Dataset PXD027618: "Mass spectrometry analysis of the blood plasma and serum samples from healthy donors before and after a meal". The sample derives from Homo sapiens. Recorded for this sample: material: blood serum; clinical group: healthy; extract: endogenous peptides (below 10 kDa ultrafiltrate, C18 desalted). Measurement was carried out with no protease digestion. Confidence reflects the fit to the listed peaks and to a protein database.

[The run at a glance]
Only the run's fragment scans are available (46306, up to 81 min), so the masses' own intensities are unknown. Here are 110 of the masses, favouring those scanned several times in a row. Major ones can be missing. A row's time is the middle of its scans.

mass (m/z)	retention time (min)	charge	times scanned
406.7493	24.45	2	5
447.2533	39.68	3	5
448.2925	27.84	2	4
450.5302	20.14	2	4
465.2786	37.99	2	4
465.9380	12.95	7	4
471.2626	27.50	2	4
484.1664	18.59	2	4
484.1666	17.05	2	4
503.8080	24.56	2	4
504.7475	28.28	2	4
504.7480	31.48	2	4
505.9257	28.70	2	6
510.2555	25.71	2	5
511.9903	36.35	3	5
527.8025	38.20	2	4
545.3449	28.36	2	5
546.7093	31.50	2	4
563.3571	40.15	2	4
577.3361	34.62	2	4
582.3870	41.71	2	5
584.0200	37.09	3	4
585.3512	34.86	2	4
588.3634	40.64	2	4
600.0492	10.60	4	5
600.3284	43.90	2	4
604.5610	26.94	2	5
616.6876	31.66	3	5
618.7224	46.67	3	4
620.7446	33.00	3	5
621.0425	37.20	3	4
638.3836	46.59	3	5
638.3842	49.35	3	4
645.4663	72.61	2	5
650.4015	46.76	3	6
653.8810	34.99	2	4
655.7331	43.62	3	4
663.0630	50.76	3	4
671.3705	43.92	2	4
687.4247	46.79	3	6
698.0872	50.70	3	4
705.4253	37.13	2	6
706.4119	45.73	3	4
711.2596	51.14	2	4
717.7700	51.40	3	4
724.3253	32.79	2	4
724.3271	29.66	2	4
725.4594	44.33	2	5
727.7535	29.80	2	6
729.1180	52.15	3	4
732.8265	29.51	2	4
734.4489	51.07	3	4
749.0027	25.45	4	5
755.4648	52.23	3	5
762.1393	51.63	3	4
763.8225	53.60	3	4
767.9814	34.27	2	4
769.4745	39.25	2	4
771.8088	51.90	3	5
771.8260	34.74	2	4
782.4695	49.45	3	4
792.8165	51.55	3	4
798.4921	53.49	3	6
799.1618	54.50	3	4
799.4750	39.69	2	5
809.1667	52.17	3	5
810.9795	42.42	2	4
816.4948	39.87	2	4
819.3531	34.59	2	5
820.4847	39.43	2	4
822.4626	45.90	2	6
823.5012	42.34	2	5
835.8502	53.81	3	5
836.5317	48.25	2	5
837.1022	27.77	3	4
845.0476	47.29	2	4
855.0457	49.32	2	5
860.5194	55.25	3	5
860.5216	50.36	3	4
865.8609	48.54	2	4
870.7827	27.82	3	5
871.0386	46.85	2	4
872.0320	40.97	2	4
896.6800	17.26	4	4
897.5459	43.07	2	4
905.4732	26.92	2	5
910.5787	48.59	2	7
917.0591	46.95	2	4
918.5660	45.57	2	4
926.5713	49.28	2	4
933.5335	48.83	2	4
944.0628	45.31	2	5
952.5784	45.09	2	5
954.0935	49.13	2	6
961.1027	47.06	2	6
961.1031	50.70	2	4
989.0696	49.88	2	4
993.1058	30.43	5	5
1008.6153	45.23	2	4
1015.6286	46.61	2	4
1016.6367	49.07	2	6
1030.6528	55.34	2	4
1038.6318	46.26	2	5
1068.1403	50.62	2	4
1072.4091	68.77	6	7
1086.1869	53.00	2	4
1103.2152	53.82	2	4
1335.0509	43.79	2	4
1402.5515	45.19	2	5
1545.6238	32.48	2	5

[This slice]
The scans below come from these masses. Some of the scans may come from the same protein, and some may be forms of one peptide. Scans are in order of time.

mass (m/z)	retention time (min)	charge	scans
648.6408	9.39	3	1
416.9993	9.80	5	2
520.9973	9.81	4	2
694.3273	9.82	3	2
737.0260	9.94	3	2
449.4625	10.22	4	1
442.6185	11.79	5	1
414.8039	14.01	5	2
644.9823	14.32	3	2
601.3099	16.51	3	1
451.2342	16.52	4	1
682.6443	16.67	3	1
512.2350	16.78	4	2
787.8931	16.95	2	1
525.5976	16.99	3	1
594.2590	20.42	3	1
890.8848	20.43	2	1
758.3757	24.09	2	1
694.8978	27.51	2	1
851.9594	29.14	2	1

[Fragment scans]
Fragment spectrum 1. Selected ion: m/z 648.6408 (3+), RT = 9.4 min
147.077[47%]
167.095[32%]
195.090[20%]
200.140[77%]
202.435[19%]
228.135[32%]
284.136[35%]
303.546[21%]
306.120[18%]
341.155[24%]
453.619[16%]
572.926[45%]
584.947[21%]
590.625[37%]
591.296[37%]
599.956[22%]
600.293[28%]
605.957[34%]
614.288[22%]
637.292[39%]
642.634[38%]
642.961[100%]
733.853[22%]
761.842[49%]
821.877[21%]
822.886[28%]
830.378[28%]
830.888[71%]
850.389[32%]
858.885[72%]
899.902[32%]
Best hit: NLGHGHKHERDQGHGHQ
Match confidence: fairly high, 90%
From: Kininogen-1 (KNG1, P01042)
Peaks accounted for:
* 147.077 = y1
* 284.136 = y2
* 341.155 = y3
* 761.842 = y13 2+
* 830.378 = y14 2+
* 858.885 = y15 2+
* 572.926 = y15 3+
* 228.135 = b2
* 733.853 = b13 2+
* 830.888 = b15 2+
* 850.389 = y15-NH3 2+
* 821.877 = b15-H2O 2+
* 200.140 = a2
* 642.634 = p-H2O 3+
* 642.961 = p-NH3 3+
* 167.095 = int GH-CO
* 195.090 = int GH

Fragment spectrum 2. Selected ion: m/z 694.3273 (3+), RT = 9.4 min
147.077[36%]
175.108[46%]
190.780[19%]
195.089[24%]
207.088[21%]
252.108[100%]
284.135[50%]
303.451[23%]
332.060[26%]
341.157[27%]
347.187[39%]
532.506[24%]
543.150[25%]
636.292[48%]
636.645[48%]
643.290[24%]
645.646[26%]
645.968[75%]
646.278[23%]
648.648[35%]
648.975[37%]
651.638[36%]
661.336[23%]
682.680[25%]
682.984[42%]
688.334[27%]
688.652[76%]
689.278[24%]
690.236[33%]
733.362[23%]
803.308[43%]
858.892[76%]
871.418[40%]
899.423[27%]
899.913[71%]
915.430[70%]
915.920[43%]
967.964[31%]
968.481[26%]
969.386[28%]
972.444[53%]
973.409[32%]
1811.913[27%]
Against scan 1, the neutral mass is about 137.06 Da heavier. Recurring here: scan 1's y1, y2, y3 and y15 2+. Shifted by that mass, divided by the ion's charge: that scan's b15 2+ to 899.423 (b16 2+ here).
Best hit: HNLGHGHKHERDQGHGHQ
Match confidence: fairly high, 90%
From: Kininogen-1 (KNG1, P01042)
Peaks accounted for:
* 147.077 = y1
* 284.135 = y2
* 341.157 = y3
* 858.892 = y15 2+
* 915.430 = y16 2+
* 972.444 = y17 2+
* 648.648 = y17 3+
* 252.108 = b2
* 899.423 = b16 2+
* 967.964 = b17 2+
* 646.278 = y6-NH3
* 347.187 = b3-H2O
* 688.334 = p-H2O 3+
* 688.652 = p-NH3 3+
* 195.089 = int GH
* 648.975 = y17 3+ isotope
* 915.920 = y16 2+ isotope
* 968.481 = b17 2+ isotope

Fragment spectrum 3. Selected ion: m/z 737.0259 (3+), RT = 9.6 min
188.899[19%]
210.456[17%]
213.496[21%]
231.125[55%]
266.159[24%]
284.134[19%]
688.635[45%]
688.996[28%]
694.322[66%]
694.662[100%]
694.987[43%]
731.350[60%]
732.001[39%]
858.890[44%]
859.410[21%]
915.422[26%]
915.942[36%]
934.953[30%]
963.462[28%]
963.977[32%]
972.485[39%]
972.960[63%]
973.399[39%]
Relative to scan 2, the neutral mass is about 128.10 Da heavier. Shared peaks include that scan's y2, y15 2+ and y16 2+. Moved by the same mass, divided by the ion's charge: that scan's b16 2+ to 963.462 (b17 2+ here).
Best hit: KHNLGHGHKHERDQGHGHQ
Match confidence: fairly high, 90%
From: Kininogen-1 (KNG1, P01042)
Peaks accounted for:
* 284.134 = y2
* 858.890 = y15 2+
* 915.422 = y16 2+
* 694.322 = y18 3+
* 266.159 = b2
* 934.953 = b16 2+
* 963.462 = b17 2+
* 731.350 = p-NH3 3+
* 694.662 = y18 3+ isotope
* 694.987 = y18 3+ 2nd isotope
* 963.977 = b17 2+ isotope

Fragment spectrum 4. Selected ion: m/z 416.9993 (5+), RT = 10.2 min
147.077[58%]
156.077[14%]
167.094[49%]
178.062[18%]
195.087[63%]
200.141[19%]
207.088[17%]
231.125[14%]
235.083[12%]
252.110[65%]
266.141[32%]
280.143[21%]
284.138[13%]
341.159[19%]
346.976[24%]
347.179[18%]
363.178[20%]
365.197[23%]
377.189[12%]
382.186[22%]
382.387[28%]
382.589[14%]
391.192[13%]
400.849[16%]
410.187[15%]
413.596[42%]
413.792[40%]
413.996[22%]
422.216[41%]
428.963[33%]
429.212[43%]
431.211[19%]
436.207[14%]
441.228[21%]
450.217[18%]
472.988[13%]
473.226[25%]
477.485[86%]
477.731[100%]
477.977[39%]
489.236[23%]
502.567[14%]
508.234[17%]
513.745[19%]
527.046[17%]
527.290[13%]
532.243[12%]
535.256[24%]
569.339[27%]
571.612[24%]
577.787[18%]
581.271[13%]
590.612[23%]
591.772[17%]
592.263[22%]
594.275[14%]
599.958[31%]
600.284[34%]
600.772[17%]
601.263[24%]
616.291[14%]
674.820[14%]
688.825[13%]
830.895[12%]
The same neutral mass as scan 2, in a different charge state. The peaks in common include that scan's b2, y1, y2 and y3.
Best hit: HNLGHGHKHERDQGHGHQ
Match confidence: high, 99%
From: Kininogen-1 (KNG1, P01042)
Peaks accounted for:
* 147.077 = y1
* 284.138 = y2
* 341.159 = y3
* 535.256 = y5
* 532.243 = y9 2+
* 600.772 = y10 2+
* 400.849 = y10 3+
* 489.236 = y12 3+
* 508.234 = y13 3+
* 252.110 = b2
* 365.197 = b3
* 422.216 = b4
* 280.143 = b5 2+
* 616.291 = b6
* 377.189 = b7 2+
* 441.228 = b8 2+
* 599.958 = b16 3+
* 591.772 = y10-H2O 2+
* 592.263 = y10-NH3 2+
* 235.083 = b2-NH3
* 347.179 = b3-H2O
* 413.596 = p-NH3 5+
* 413.792 = p-NH3 5+ isotope
* 413.996 = p-NH3 5+ 2nd isotope
* 600.284 = b16 3+ isotope
* 601.263 = y10 2+ isotope

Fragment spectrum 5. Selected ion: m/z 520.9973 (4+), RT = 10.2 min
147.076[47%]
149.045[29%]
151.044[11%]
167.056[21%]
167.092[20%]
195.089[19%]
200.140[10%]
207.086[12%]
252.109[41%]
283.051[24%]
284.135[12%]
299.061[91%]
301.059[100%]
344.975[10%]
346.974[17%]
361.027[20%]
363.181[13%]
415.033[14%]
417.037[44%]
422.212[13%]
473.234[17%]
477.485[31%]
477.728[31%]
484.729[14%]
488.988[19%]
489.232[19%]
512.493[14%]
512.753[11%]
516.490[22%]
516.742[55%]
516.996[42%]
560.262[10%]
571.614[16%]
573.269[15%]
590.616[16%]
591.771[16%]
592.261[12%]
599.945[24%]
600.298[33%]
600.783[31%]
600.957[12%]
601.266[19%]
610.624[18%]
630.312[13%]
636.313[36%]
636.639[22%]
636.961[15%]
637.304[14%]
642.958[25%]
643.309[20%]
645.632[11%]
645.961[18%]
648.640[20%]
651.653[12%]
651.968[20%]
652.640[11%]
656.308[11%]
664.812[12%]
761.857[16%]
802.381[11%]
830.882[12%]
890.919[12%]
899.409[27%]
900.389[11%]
Same neutral mass as scan 2, at another charge. The peaks in common include scan 2's b2, b16 2+, y1, y2 and y17 3+.
Best hit: HNLGHGHKHERDQGHGHQ
Match confidence: high, 99%
From: Kininogen-1 (KNG1, P01042)
Peaks accounted for:
* 147.076 = y1
* 284.135 = y2
* 664.812 = y11 2+
* 489.232 = y12 3+
* 761.857 = y13 2+
* 610.624 = y16 3+
* 648.640 = y17 3+
* 252.109 = b2
* 422.212 = b4
* 802.381 = b14 2+
* 899.409 = b16 2+
* 599.945 = b16 3+
* 645.632 = b17 3+
* 591.771 = y10-H2O 2+
* 592.261 = y10-NH3 2+
* 656.308 = y11-NH3 2+
* 890.919 = b16-NH3 2+
* 516.490 = p-H2O 4+
* 516.742 = p-NH3 4+
* 516.996 = p-NH3 4+ isotope
* 645.961 = b17 3+ isotope

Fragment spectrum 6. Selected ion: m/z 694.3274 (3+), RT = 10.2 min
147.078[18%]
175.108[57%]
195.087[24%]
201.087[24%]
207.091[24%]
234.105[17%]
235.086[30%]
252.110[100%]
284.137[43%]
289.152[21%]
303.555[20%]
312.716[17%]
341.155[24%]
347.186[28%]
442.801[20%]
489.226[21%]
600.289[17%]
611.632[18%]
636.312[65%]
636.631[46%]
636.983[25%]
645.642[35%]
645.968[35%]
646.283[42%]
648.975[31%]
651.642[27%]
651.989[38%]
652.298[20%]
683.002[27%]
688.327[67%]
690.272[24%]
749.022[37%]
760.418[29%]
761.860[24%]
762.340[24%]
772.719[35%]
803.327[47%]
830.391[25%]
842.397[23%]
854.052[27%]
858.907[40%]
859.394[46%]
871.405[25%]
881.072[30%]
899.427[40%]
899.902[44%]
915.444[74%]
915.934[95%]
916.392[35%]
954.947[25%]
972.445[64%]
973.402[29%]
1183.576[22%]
Same neutral mass as scan 4, in a different charge state and at about the same time. Shared peaks include scan 4's b2, y1, y2 and y3.
Best hit: HNLGHGHKHERDQGHGHQ
Match confidence: fairly high, 90%
From: Kininogen-1 (KNG1, P01042)
Peaks accounted for:
* 147.078 = y1
* 284.137 = y2
* 341.155 = y3
* 761.860 = y13 2+
* 830.391 = y14 2+
* 858.907 = y15 2+
* 915.444 = y16 2+
* 252.110 = b2
* 899.427 = b16 2+
* 646.283 = y6-NH3
* 234.105 = b2-H2O
* 235.086 = b2-NH3
* 347.186 = b3-H2O
* 688.327 = p-H2O 3+
* 859.394 = y15 2+ isotope
* 915.934 = y16 2+ isotope

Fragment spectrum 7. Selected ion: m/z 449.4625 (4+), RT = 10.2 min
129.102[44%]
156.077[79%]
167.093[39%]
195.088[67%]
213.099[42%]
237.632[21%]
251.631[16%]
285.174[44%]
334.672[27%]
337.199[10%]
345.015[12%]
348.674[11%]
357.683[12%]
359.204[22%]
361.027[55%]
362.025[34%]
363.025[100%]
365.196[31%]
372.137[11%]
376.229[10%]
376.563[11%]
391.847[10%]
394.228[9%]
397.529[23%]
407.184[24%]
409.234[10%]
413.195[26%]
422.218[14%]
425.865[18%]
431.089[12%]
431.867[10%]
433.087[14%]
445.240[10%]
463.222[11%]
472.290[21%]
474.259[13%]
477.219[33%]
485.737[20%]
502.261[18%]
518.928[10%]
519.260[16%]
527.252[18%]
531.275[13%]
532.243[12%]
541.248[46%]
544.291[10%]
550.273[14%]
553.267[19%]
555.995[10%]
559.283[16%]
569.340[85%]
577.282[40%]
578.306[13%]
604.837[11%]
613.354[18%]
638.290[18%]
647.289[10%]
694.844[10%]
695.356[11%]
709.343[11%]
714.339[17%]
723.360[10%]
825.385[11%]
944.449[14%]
Best hit: HGLGHGHEQQHGLGHGH
Match confidence: high, 99%
From: Kininogen-1 (KNG1, P01042)
Peaks accounted for:
* 156.077 = y1
* 213.099 = y2
* 407.184 = y4
* 577.282 = y6
* 714.339 = y7
* 357.683 = y7 2+
* 485.737 = y9 2+
* 550.273 = y10 2+
* 647.289 = y12 2+
* 431.867 = y12 3+
* 553.267 = y16 3+
* 195.088 = b2
* 365.196 = b4
* 502.261 = b5
* 251.631 = b5 2+
* 559.283 = b6
* 348.674 = b7 2+
* 825.385 = b8
* 413.195 = b8 2+
* 477.219 = b9 2+
* 541.248 = b10 2+
* 638.290 = b12 2+
* 425.865 = b12 3+
* 694.844 = b13 2+
* 723.360 = b14 2+
* 532.243 = b10-H2O 2+
* 167.093 = a2
* 337.199 = a4
* 474.259 = a5
* 531.275 = a6
* 695.356 = b13 2+ isotope

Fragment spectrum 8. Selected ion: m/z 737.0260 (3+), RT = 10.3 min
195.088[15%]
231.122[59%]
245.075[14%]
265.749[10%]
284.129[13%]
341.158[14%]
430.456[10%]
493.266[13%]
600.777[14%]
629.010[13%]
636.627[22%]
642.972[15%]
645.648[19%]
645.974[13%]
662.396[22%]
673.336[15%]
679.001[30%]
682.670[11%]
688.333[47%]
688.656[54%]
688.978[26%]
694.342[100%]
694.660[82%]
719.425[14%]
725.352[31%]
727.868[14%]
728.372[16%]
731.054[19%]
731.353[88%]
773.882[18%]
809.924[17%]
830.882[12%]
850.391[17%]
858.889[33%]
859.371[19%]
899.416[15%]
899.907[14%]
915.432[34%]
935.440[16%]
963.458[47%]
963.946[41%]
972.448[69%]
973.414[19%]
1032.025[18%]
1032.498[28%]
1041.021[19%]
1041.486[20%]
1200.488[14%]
Same precursor as scan 3. Shared peaks include scan 3's b17 2+, y2, y15 2+ and y16 2+.
Best hit: KHNLGHGHKHERDQGHGHQ
Match confidence: high, 99%
From: Kininogen-1 (KNG1, P01042)
Peaks accounted for:
* 284.129 = y2
* 341.158 = y3
* 1200.488 = y10
* 600.777 = y10 2+
* 858.889 = y15 2+
* 915.432 = y16 2+
* 972.448 = y17 2+
* 1041.021 = y18 2+
* 493.266 = b4
* 773.882 = b13 2+
* 963.458 = b17 2+
* 1032.025 = b18 2+
* 850.391 = y15-NH3 2+
* 963.946 = y17-NH3 2+
* 1032.498 = y18-NH3 2+
* 731.353 = p-NH3 3+

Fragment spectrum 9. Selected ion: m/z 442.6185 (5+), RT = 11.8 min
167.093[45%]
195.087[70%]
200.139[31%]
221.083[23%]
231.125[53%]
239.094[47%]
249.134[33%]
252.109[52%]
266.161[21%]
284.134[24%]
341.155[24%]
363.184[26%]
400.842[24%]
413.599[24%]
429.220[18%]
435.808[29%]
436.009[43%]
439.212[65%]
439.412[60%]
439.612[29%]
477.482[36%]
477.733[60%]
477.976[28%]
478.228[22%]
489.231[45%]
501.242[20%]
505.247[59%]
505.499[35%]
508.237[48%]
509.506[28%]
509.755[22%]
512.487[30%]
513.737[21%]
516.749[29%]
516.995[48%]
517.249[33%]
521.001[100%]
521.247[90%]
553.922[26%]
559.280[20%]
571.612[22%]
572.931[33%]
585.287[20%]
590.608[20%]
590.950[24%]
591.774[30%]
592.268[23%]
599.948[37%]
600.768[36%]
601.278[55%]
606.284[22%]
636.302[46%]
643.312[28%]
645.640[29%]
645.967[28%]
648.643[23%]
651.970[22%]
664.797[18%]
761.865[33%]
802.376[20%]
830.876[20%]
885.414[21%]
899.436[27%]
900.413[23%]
The same neutral mass as scan 8, at another charge. Shared peaks include scan 8's y2, y3 and y10 2+.
Best hit: KHNLGHGHKHERDQGHGHQ
Match confidence: high, 99%
From: Kininogen-1 (KNG1, P01042)
Peaks accounted for:
* 284.134 = y2
* 341.155 = y3
* 600.768 = y10 2+
* 400.842 = y10 3+
* 489.231 = y12 3+
* 761.865 = y13 2+
* 508.237 = y13 3+
* 553.922 = y14 3+
* 572.931 = y15 3+
* 648.643 = y17 3+
* 266.161 = b2
* 249.134 = b2-NH3
* 363.184 = b3-NH3
* 439.212 = p-NH3 5+
* 252.109 = int GHG
* 439.412 = p-NH3 5+ isotope
* 439.612 = p-NH3 5+ 2nd isotope

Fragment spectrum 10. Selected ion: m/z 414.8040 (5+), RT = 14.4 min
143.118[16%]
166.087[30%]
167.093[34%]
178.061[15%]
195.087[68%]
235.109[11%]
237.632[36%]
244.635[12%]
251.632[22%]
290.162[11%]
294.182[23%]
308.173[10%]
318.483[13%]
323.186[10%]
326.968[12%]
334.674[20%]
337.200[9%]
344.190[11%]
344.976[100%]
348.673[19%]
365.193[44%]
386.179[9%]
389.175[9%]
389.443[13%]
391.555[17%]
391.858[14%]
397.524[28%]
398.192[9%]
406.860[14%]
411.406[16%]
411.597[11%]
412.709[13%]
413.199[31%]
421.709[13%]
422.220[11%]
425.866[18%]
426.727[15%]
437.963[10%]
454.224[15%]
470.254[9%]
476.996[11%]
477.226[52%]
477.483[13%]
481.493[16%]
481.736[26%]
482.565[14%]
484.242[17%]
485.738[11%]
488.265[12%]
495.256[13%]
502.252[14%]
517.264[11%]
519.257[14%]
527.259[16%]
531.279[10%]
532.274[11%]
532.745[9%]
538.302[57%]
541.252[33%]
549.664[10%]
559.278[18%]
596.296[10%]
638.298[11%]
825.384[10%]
Relative to scan 7, this peptide measures about 275.16 Da heavier. Recurring here: that scan's b6, b7 2+, b8, b8 2+, b9 2+, b10 2+, b12 2+ and b12 3+. Moved by the same mass, divided by the ion's charge: scan 7's y2 to 488.265 (y4 here), y7 2+ to 495.256 (y9 2+ here).
Best hit: HGLGHGHEQQHGLGHGHKF
Match confidence: high, 99%
From: Kininogen-1 (KNG1, P01042)
Peaks accounted for:
* 166.087 = y1
* 294.182 = y2
* 488.265 = y4
* 244.635 = y4 2+
* 426.727 = y8 2+
* 495.256 = y9 2+
* 195.087 = b2
* 308.173 = b3
* 365.193 = b4
* 502.252 = b5
* 251.632 = b5 2+
* 559.278 = b6
* 348.673 = b7 2+
* 825.384 = b8
* 413.199 = b8 2+
* 477.226 = b9 2+
* 318.483 = b9 3+
* 541.252 = b10 2+
* 406.860 = b11 3+
* 638.298 = b12 2+
* 425.866 = b12 3+
* 482.565 = b14 3+
* 470.254 = y4-H2O
* 290.162 = b3-H2O
* 484.242 = b5-H2O
* 532.745 = b10-NH3 2+
* 167.093 = a2
* 337.200 = a4
* 531.279 = a6
* 411.406 = p-NH3 5+
* 323.186 = int GHK
* 389.175 = int GHGH

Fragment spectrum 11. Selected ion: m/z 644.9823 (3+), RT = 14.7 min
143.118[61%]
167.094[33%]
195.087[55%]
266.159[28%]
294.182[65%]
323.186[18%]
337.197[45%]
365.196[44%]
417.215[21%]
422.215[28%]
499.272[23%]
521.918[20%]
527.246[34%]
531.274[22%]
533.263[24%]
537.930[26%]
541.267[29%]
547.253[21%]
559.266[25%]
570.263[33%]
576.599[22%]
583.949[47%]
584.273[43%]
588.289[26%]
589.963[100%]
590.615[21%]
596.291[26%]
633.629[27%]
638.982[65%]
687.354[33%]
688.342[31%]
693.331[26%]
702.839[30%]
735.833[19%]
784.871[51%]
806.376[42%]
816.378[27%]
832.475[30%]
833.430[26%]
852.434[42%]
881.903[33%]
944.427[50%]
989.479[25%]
Against scan 10, this peptide measures about 137.06 Da lighter. Recurring here: scan 10's y2. Shifted by that mass: that scan's b5 to 365.196 (b4 here), b6 to 422.215 (b5 here), b8 to 688.342 (b7 here).
Best hit: GLGHGHEQQHGLGHGHKF
Match confidence: high, 99%
From: Kininogen-1 (KNG1, P01042)
Peaks accounted for:
* 294.182 = y2
* 852.434 = y8
* 989.479 = y9
* 784.871 = y14 2+
* 881.903 = y16 2+
* 365.196 = b4
* 422.215 = b5
* 559.266 = b6
* 688.342 = b7
* 816.378 = b8
* 944.427 = b9
* 541.267 = b10 2+
* 143.118 = a2
* 337.197 = a4
* 531.274 = a6
* 638.982 = p-H2O 3+
* 323.186 = int GHK

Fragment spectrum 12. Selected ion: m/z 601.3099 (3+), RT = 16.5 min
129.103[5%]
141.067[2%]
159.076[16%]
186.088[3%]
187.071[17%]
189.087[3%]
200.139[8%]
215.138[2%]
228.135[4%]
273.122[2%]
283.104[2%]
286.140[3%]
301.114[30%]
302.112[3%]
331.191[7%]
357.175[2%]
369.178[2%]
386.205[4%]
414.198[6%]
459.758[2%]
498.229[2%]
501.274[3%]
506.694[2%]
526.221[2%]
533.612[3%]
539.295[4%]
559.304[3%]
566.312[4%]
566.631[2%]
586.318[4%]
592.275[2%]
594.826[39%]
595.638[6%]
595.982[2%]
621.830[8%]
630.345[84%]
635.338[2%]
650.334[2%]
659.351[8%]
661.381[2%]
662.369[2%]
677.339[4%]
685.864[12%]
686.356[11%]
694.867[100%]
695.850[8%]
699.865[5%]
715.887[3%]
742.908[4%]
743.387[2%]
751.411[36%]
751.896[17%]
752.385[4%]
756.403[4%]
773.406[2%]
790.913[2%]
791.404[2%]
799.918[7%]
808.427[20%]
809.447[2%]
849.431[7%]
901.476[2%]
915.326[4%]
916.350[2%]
Best hit: DANLEAGNVKETRASRA
Match confidence: high, 99%
From: Fibrillin-1 (FBN1, P35555)
Peaks accounted for:
* 661.381 = y6
* 331.191 = y6 2+
* 459.758 = y8 2+
* 566.312 = y10 2+
* 594.826 = y11 2+
* 630.345 = y12 2+
* 694.867 = y13 2+
* 751.411 = y14 2+
* 501.274 = y14 3+
* 808.427 = y15 2+
* 539.295 = y15 3+
* 187.071 = b2
* 301.114 = b3
* 414.198 = b4
* 901.476 = y8-NH3
* 586.318 = y11-NH3 2+
* 621.830 = y12-NH3 2+
* 685.864 = y13-H2O 2+
* 686.356 = y13-NH3 2+
* 799.918 = y15-NH3 2+
* 283.104 = b3-H2O
* 526.221 = b5-NH3
* 159.076 = a2
* 273.122 = a3
* 386.205 = a4
* 595.638 = p-NH3 3+
* 186.088 = int AN
* 200.139 = int NL-CO
* 228.135 = int NL
* 357.175 = int NLE
* 595.982 = p-NH3 3+ isotope

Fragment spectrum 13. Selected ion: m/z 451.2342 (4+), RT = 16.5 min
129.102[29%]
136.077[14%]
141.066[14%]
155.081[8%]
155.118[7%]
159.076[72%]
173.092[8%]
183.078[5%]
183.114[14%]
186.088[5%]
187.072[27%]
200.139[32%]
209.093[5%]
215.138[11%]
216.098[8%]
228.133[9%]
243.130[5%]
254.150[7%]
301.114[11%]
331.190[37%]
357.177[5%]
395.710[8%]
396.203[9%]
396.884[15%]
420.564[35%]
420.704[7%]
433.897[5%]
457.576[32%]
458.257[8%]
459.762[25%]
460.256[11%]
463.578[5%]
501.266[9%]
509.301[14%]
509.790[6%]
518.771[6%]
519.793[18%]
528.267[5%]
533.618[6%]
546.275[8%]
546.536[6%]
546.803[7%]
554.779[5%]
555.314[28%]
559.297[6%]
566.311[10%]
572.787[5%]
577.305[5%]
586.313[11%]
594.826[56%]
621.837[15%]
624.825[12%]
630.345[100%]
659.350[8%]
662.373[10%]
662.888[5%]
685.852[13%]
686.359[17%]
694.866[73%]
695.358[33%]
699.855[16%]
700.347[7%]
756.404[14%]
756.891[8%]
The same neutral mass as scan 12, in a different charge state and at about the same time. Shared peaks include that scan's b3, y6 2+, y8 2+, y10 2+, y11 2+, y12 2+, y13 2+ and y14 3+.
Best hit: DANLEAGNVKETRASRA
Match confidence: high, 99%
From: Fibrillin-1 (FBN1, P35555)
Peaks accounted for:
* 331.190 = y6 2+
* 395.710 = y7 2+
* 459.762 = y8 2+
* 509.301 = y9 2+
* 566.311 = y10 2+
* 594.826 = y11 2+
* 396.884 = y11 3+
* 630.345 = y12 2+
* 420.564 = y12 3+
* 694.866 = y13 2+
* 463.578 = y13 3+
* 501.266 = y14 3+
* 187.072 = b2
* 301.114 = b3
* 699.855 = b13 2+
* 586.313 = y11-NH3 2+
* 621.837 = y12-NH3 2+
* 685.852 = y13-H2O 2+
* 686.359 = y13-NH3 2+
* 159.076 = a2
* 186.088 = int AN
* 200.139 = int NL-CO
* 215.138 = int LE-CO
* 228.133 = int NL
* 243.130 = int LE
* 357.177 = int NLE
* 458.257 = int VKET
* 460.256 = y8 2+ isotope
* 695.358 = y13 2+ isotope
* 700.347 = b13 2+ isotope

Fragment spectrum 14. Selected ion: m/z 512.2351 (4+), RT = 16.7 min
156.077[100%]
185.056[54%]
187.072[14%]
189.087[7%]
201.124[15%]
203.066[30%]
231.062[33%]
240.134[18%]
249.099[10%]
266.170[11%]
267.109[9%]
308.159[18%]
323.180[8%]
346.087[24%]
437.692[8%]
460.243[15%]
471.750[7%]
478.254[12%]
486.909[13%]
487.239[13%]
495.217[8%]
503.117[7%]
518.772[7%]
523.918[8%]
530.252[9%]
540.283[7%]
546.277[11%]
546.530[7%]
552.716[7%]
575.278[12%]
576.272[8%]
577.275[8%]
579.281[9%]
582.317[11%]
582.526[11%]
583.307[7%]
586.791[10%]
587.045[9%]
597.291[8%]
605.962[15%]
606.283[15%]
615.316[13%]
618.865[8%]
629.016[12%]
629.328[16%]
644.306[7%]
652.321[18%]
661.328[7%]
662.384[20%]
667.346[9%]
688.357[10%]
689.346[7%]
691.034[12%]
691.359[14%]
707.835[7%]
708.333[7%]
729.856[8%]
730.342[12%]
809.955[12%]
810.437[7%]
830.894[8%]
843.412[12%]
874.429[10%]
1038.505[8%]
Best hit: DDDLEHQGGHVLDHGHKH
Match confidence: high, 99%
From: Kininogen-1 (KNG1, P01042)
Peaks accounted for:
* 156.077 = y1
* 478.254 = y4
* 615.316 = y5
* 308.159 = y5 2+
* 730.342 = y6
* 843.412 = y7
* 471.750 = y8 2+
* 540.283 = y9 2+
* 597.291 = y11 2+
* 661.328 = y12 2+
* 729.856 = y13 2+
* 486.909 = y13 3+
* 605.962 = y16 3+
* 644.306 = y17 3+
* 231.062 = b2
* 346.087 = b3
* 552.716 = b10 2+
* 460.243 = y4-H2O
* 652.321 = y12-H2O 2+
* 203.066 = a2
* 249.099 = int EH-H2O
* 267.109 = int EH
* 323.180 = int GHK
* 495.217 = int DLEH
* 487.239 = y13 3+ isotope

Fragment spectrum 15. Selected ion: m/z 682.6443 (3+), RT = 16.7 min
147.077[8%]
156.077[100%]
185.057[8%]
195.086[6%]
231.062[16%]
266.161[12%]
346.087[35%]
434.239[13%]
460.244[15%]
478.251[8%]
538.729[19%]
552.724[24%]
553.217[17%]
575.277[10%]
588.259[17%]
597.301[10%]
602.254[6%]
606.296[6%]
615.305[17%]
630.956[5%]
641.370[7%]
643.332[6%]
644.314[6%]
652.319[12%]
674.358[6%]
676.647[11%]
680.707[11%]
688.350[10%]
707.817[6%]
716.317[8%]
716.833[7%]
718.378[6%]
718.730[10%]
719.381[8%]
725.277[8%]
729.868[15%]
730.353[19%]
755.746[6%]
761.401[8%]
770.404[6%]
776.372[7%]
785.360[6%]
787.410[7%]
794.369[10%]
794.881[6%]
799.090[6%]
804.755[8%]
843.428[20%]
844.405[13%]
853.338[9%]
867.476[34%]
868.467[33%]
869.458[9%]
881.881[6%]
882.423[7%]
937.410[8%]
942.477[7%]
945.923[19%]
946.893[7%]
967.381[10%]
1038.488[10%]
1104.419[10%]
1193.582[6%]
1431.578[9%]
The same neutral mass as scan 14, at another charge and at about the same time. The peaks in common include that scan's b10 2+, y1, y4, y5, y6, y7, y11 2+ and y13 2+.
Best hit: DDDLEHQGGHVLDHGHKH
Match confidence: high, 99%
From: Kininogen-1 (KNG1, P01042)
Peaks accounted for:
* 156.077 = y1
* 478.251 = y4
* 615.305 = y5
* 730.353 = y6
* 843.428 = y7
* 942.477 = y8
* 1193.582 = y11
* 597.301 = y11 2+
* 729.868 = y13 2+
* 794.369 = y14 2+
* 231.062 = b2
* 346.087 = b3
* 725.277 = b6
* 853.338 = b7
* 967.381 = b9
* 1104.419 = b10
* 552.724 = b10 2+
* 602.254 = b11 2+
* 1431.578 = b13
* 716.317 = b13 2+
* 881.881 = b16 2+
* 945.923 = b17 2+
* 266.161 = y2-H2O
* 460.244 = y4-H2O
* 652.319 = y12-H2O 2+
* 785.360 = y14-H2O 2+
* 707.817 = b13-NH3 2+
* 937.410 = b17-NH3 2+
* 676.647 = p-H2O 3+
* 195.086 = int GH
* 553.217 = b10 2+ isotope
* 794.881 = y14 2+ isotope

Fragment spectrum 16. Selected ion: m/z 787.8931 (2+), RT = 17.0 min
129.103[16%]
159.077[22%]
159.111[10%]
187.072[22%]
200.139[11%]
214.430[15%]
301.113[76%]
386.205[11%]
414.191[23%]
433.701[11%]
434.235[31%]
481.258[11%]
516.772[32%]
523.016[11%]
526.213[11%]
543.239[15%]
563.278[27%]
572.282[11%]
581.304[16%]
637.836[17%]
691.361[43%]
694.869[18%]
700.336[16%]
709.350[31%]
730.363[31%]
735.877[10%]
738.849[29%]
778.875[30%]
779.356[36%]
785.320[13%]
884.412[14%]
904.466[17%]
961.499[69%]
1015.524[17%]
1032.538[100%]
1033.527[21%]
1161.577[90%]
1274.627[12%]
Against scan 13, this peptide measures about 227.14 Da lighter. Shared peaks include scan 13's b2 and b3. Shifted by that mass, divided by the ion's charge: scan 13's y11 2+ to 481.258 (y9 2+ here), y12 2+ to 516.772 (y10 2+ here), y13 2+ to 581.304 (y11 2+ here).
Best hit: DANLEAGNVKETRAS
Match confidence: high, 99%
From: Fibrillin-1 (FBN1, P35555)
Peaks accounted for:
* 434.235 = y4
* 563.278 = y5
* 691.361 = y6
* 904.466 = y8
* 961.499 = y9
* 481.258 = y9 2+
* 1032.538 = y10
* 516.772 = y10 2+
* 1161.577 = y11
* 581.304 = y11 2+
* 1274.627 = y12
* 637.836 = y12 2+
* 694.869 = y13 2+
* 730.363 = y14 2+
* 187.072 = b2
* 301.113 = b3
* 414.191 = b4
* 543.239 = b5
* 785.320 = b8
* 884.412 = b9
* 1015.524 = y10-NH3
* 572.282 = y11-H2O 2+
* 526.213 = b5-NH3
* 159.077 = a2
* 386.205 = a4
* 778.875 = p-H2O 2+
* 779.356 = p-NH3 2+
* 1033.527 = y10 isotope

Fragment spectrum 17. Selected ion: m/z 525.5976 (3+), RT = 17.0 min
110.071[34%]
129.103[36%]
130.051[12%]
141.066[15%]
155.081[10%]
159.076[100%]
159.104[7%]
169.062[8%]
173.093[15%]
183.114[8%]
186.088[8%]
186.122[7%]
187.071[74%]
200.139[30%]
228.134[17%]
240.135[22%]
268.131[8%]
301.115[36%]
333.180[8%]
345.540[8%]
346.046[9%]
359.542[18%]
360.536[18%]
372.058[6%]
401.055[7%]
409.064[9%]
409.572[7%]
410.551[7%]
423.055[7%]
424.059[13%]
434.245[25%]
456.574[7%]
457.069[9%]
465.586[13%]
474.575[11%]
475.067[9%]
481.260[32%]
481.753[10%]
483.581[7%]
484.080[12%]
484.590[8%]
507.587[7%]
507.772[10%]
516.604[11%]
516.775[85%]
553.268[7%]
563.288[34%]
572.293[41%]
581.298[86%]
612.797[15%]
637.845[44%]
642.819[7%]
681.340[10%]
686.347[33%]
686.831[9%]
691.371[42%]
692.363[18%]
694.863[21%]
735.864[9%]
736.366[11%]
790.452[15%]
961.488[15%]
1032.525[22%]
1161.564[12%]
Same neutral mass as scan 16, at another charge and at about the same time. The peaks in common include scan 16's y9, y9 2+, y10, y10 2+, y11, y11 2+, y12 2+ and y13 2+.
Best hit: DANLEAGNVKETRAS
Match confidence: high, 99%
From: Fibrillin-1 (FBN1, P35555)
Peaks accounted for:
* 333.180 = y3
* 434.245 = y4
* 563.288 = y5
* 691.371 = y6
* 790.452 = y7
* 961.488 = y9
* 481.260 = y9 2+
* 1032.525 = y10
* 516.775 = y10 2+
* 1161.564 = y11
* 581.298 = y11 2+
* 637.845 = y12 2+
* 694.863 = y13 2+
* 187.071 = b2
* 301.115 = b3
* 507.772 = y10-H2O 2+
* 572.293 = y11-H2O 2+
* 686.347 = y13-NH3 2+
* 169.062 = b2-H2O
* 612.797 = b12-H2O 2+
* 159.076 = a2
* 186.088 = int AN
* 200.139 = int NL-CO
* 228.134 = int NL
* 692.363 = y6 isotope

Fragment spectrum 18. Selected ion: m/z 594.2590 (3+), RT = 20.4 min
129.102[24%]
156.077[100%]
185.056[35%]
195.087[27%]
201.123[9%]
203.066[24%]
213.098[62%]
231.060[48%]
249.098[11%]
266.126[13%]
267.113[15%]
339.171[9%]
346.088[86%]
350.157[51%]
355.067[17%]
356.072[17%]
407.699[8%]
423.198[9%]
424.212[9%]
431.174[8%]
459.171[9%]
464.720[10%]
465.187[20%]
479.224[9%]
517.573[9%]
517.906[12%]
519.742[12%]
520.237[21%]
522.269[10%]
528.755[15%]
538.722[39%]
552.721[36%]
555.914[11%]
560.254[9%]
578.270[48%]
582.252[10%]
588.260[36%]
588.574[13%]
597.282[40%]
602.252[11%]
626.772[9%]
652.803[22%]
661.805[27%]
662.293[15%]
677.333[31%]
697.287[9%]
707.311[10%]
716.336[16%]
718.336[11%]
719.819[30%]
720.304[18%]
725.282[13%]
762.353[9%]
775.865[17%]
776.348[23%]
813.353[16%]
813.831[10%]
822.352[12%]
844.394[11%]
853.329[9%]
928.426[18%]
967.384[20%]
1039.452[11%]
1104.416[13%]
Against scan 15, the neutral mass is about 265.16 Da lighter. Shared peaks include that scan's b3, b6, b7, b9, b10, b10 2+, b11 2+ and y1. Shifted by that mass, divided by the ion's charge: scan 15's b17 2+ to 813.353 (b15 2+ here), y4 to 213.098 (y2 here), y5 to 350.157 (y3 here), y6 to 465.187 (y4 here), y7 to 578.270 (y5 here).
Best hit: DDDLEHQGGHVLDHGH
Match confidence: high, 99%
From: Kininogen-1 (KNG1, P01042)
Peaks accounted for:
* 156.077 = y1
* 213.098 = y2
* 350.157 = y3
* 465.187 = y4
* 578.270 = y5
* 677.333 = y6
* 339.171 = y6 2+
* 407.699 = y7 2+
* 928.426 = y9
* 464.720 = y9 2+
* 528.755 = y10 2+
* 597.282 = y11 2+
* 661.805 = y12 2+
* 718.336 = y13 2+
* 775.865 = y14 2+
* 517.573 = y14 3+
* 555.914 = y15 3+
* 231.060 = b2
* 346.088 = b3
* 459.171 = b4
* 725.282 = b6
* 853.329 = b7
* 967.384 = b9
* 1104.416 = b10
* 552.721 = b10 2+
* 602.252 = b11 2+
* 813.353 = b15 2+
* 195.087 = y2-H2O
* 560.254 = y5-H2O
* 1039.452 = y10-NH3
* 519.742 = y10-H2O 2+
* 520.237 = y10-NH3 2+
* 652.803 = y12-H2O 2+
* 707.311 = b13-H2O 2+
* 203.066 = a2
* 431.174 = a4
* 697.287 = a6
* 588.260 = p-H2O 3+
* 588.574 = p-NH3 3+
* 249.098 = int EH-H2O
* 266.126 = int HQ
* 267.113 = int EH
* 423.198 = int LDHG
* 517.906 = y14 3+ isotope

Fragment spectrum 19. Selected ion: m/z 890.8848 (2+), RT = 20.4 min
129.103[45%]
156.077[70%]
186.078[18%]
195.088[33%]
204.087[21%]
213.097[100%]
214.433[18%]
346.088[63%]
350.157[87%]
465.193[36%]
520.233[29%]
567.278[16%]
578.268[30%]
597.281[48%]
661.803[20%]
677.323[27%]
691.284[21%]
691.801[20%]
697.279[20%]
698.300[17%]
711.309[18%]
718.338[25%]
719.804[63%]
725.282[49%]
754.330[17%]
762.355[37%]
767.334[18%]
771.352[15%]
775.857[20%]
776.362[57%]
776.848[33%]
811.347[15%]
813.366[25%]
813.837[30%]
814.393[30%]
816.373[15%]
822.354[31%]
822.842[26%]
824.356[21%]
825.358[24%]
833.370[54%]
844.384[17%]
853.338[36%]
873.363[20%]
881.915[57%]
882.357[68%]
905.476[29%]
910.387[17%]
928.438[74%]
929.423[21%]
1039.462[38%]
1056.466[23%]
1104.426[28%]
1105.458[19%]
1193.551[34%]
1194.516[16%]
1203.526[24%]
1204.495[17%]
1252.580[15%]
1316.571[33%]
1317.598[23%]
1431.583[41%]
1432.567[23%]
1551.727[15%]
Same neutral mass as scan 18, in a different charge state and at about the same time. Shared peaks include scan 18's y4, y5, y6, y9, y11 2+, y12 2+, y13 2+ and y14 2+.
Best hit: DDDLEHQGGHVLDHGH
Match confidence: high, 99%
From: Kininogen-1 (KNG1, P01042)
Peaks accounted for:
* 156.077 = y1
* 213.097 = y2
* 350.157 = y3
* 465.193 = y4
* 578.268 = y5
* 677.323 = y6
* 814.393 = y7
* 928.438 = y9
* 1193.551 = y11
* 597.281 = y11 2+
* 661.803 = y12 2+
* 718.338 = y13 2+
* 775.857 = y14 2+
* 833.370 = y15 2+
* 346.088 = b3
* 725.282 = b6
* 853.338 = b7
* 1104.426 = b10
* 1203.526 = b11
* 1316.571 = b12
* 1431.583 = b13
* 813.366 = b15 2+
* 195.088 = y2-H2O
* 1039.462 = y10-NH3
* 520.233 = y10-NH3 2+
* 767.334 = y14-NH3 2+
* 824.356 = y15-H2O 2+
* 697.279 = a6
* 882.357 = p-NH3 2+
* 1432.567 = b13 isotope

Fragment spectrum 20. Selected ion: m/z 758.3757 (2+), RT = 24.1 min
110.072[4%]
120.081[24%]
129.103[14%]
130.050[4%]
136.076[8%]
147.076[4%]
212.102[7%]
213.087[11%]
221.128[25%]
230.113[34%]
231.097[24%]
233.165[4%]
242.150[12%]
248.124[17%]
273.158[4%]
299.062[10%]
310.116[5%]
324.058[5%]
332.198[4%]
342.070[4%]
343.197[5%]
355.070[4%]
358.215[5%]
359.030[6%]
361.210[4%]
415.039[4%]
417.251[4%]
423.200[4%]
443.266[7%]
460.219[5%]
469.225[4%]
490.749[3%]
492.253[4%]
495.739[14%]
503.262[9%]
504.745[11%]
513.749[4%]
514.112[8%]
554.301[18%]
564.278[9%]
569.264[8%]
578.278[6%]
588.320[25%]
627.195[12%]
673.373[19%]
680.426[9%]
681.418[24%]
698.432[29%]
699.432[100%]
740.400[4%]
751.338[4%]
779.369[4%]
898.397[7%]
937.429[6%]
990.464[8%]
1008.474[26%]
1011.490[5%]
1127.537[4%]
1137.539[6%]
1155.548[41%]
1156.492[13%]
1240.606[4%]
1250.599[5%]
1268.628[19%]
Best hit: [+42.0106]-SKPHSEAGTAFIQT
Match confidence: high, 98%
From: Pyruvate kinase PKM (PKM, P14618)
Peaks accounted for:
* 248.124 = y2
* 361.210 = y3
* 130.050 = b1
* 492.253 = b4
* 779.369 = b7
* 937.429 = b9
* 469.225 = b9 2+
* 1008.474 = b10
* 504.745 = b10 2+
* 1155.548 = b11
* 578.278 = b11 2+
* 1268.628 = b12
* 230.113 = y2-H2O
* 231.097 = y2-NH3
* 343.197 = y3-H2O
* 1240.606 = y12-H2O
* 460.219 = b9-H2O 2+
* 990.464 = b10-H2O
* 495.739 = b10-H2O 2+
* 1137.539 = b11-H2O
* 569.264 = b11-H2O 2+
* 1250.599 = b12-H2O
* 1127.537 = a11
* 332.198 = int AFI
* 110.072 = imm. H
* 120.081 = imm. F

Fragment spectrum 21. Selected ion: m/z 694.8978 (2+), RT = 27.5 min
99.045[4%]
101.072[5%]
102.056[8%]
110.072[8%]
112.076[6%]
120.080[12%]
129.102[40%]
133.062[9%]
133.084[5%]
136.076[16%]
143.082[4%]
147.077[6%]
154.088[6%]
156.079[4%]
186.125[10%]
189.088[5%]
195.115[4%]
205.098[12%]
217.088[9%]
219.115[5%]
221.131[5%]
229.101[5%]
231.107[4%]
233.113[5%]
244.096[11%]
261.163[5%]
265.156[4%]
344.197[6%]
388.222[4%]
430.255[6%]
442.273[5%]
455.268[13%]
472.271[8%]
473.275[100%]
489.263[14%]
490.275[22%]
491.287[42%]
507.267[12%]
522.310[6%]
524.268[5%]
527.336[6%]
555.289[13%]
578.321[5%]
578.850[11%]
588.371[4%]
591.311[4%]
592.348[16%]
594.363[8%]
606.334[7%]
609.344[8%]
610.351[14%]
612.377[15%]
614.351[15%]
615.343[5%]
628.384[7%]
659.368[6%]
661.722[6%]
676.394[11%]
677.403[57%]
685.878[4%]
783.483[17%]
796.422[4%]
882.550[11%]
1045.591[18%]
Best hit: TGGKYVPRAILVD
Match confidence: high, 99%
From: Tubulin beta chain (TUBB, P07437)
Peaks accounted for:
* 233.113 = y2
* 783.483 = y7
* 882.550 = y8
* 1045.591 = y9
* 344.197 = b4
* 507.267 = b5
* 606.334 = b6
* 430.255 = b8 2+
* 522.310 = b10 2+
* 578.850 = b11 2+
* 628.384 = b12 2+
* 489.263 = b5-H2O
* 136.076 = imm. Y

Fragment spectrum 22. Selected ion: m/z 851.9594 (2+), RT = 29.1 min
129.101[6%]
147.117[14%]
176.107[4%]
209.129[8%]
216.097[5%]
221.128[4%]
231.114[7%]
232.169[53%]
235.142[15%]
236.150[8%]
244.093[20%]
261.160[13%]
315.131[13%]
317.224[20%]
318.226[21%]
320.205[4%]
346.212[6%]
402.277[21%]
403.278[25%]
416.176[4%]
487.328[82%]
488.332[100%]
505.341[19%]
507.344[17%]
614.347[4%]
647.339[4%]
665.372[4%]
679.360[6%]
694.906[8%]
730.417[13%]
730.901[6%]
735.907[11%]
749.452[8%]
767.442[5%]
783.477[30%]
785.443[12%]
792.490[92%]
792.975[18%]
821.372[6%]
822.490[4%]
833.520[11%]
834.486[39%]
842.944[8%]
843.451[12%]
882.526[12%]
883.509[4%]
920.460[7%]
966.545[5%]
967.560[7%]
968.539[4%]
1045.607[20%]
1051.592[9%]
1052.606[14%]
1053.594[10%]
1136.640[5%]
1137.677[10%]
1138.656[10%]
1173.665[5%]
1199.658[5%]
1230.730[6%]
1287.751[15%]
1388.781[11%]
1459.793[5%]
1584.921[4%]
Against scan 21, the neutral mass is about 314.12 Da heavier. Shared peaks include scan 21's y7 and y9. Moved by the same mass, divided by the ion's charge: that scan's b5 to 821.372 (b8 here), b6 to 920.460 (b9 here), b10 2+ to 679.360 (b13 2+ here), b11 2+ to 735.907 (b14 2+ here), b12 2+ to 785.443 (b15 2+ here).
Best hit: NEATGGKYVPRAILVD
Match confidence: high, 99%
From: Tubulin beta chain (TUBB, P07437)
Peaks accounted for:
* 783.477 = y7
* 882.526 = y8
* 1045.607 = y9
* 1173.665 = y10
* 1230.730 = y11
* 1287.751 = y12
* 1388.781 = y13
* 694.906 = y13 2+
* 1459.793 = y14
* 730.417 = y14 2+
* 244.093 = b2
* 315.131 = b3
* 416.176 = b4
* 821.372 = b8
* 920.460 = b9
* 679.360 = b13 2+
* 735.907 = b14 2+
* 785.443 = b15 2+
* 216.097 = a2
* 842.944 = p-H2O 2+
* 843.451 = p-NH3 2+

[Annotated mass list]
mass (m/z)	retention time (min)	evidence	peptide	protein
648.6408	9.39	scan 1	NLGHGHKHERDQGHGHQ	KNG1
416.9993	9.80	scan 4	HNLGHGHKHERDQGHGHQ	KNG1
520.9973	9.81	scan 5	HNLGHGHKHERDQGHGHQ	KNG1
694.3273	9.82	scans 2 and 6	HNLGHGHKHERDQGHGHQ	KNG1
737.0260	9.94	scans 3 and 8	KHNLGHGHKHERDQGHGHQ	KNG1
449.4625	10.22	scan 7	HGLGHGHEQQHGLGHGH	KNG1
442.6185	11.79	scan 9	KHNLGHGHKHERDQGHGHQ	KNG1
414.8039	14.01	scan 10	HGLGHGHEQQHGLGHGHKF	KNG1
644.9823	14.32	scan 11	GLGHGHEQQHGLGHGHKF	KNG1
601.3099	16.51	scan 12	DANLEAGNVKETRASRA	FBN1
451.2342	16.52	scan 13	DANLEAGNVKETRASRA	FBN1
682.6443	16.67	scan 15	DDDLEHQGGHVLDHGHKH	KNG1
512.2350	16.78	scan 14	DDDLEHQGGHVLDHGHKH	KNG1
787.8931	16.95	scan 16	DANLEAGNVKETRAS	FBN1
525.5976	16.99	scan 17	DANLEAGNVKETRAS	FBN1
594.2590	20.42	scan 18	DDDLEHQGGHVLDHGH	KNG1
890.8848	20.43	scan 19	DDDLEHQGGHVLDHGH	KNG1
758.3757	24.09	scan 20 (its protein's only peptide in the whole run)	[+42.0106]-SKPHSEAGTAFIQT	PKM (rests on one peptide)
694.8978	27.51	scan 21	TGGKYVPRAILVD	TUBB
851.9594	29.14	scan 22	NEATGGKYVPRAILVD	TUBB

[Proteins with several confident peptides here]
- Scans 1, 2, 3, 4, 5, 6, 7, 8, 9, 10, 11, 14, 15, 18 and 19: 8 peptides of Kininogen-1 (KNG1, P01042). These scans cover residues 438-456, 459-477 and 480-497 of its 644 residues.
- Scans 12, 13, 16 and 17: 2 peptides of Fibrillin-1 (FBN1, P35555). These scans cover residues 26-42 of its 2871 residues.
- Scans 21 and 22: 2 peptides of Tubulin beta chain (TUBB, P07437). These scans cover residues 52-67 of its 444 residues.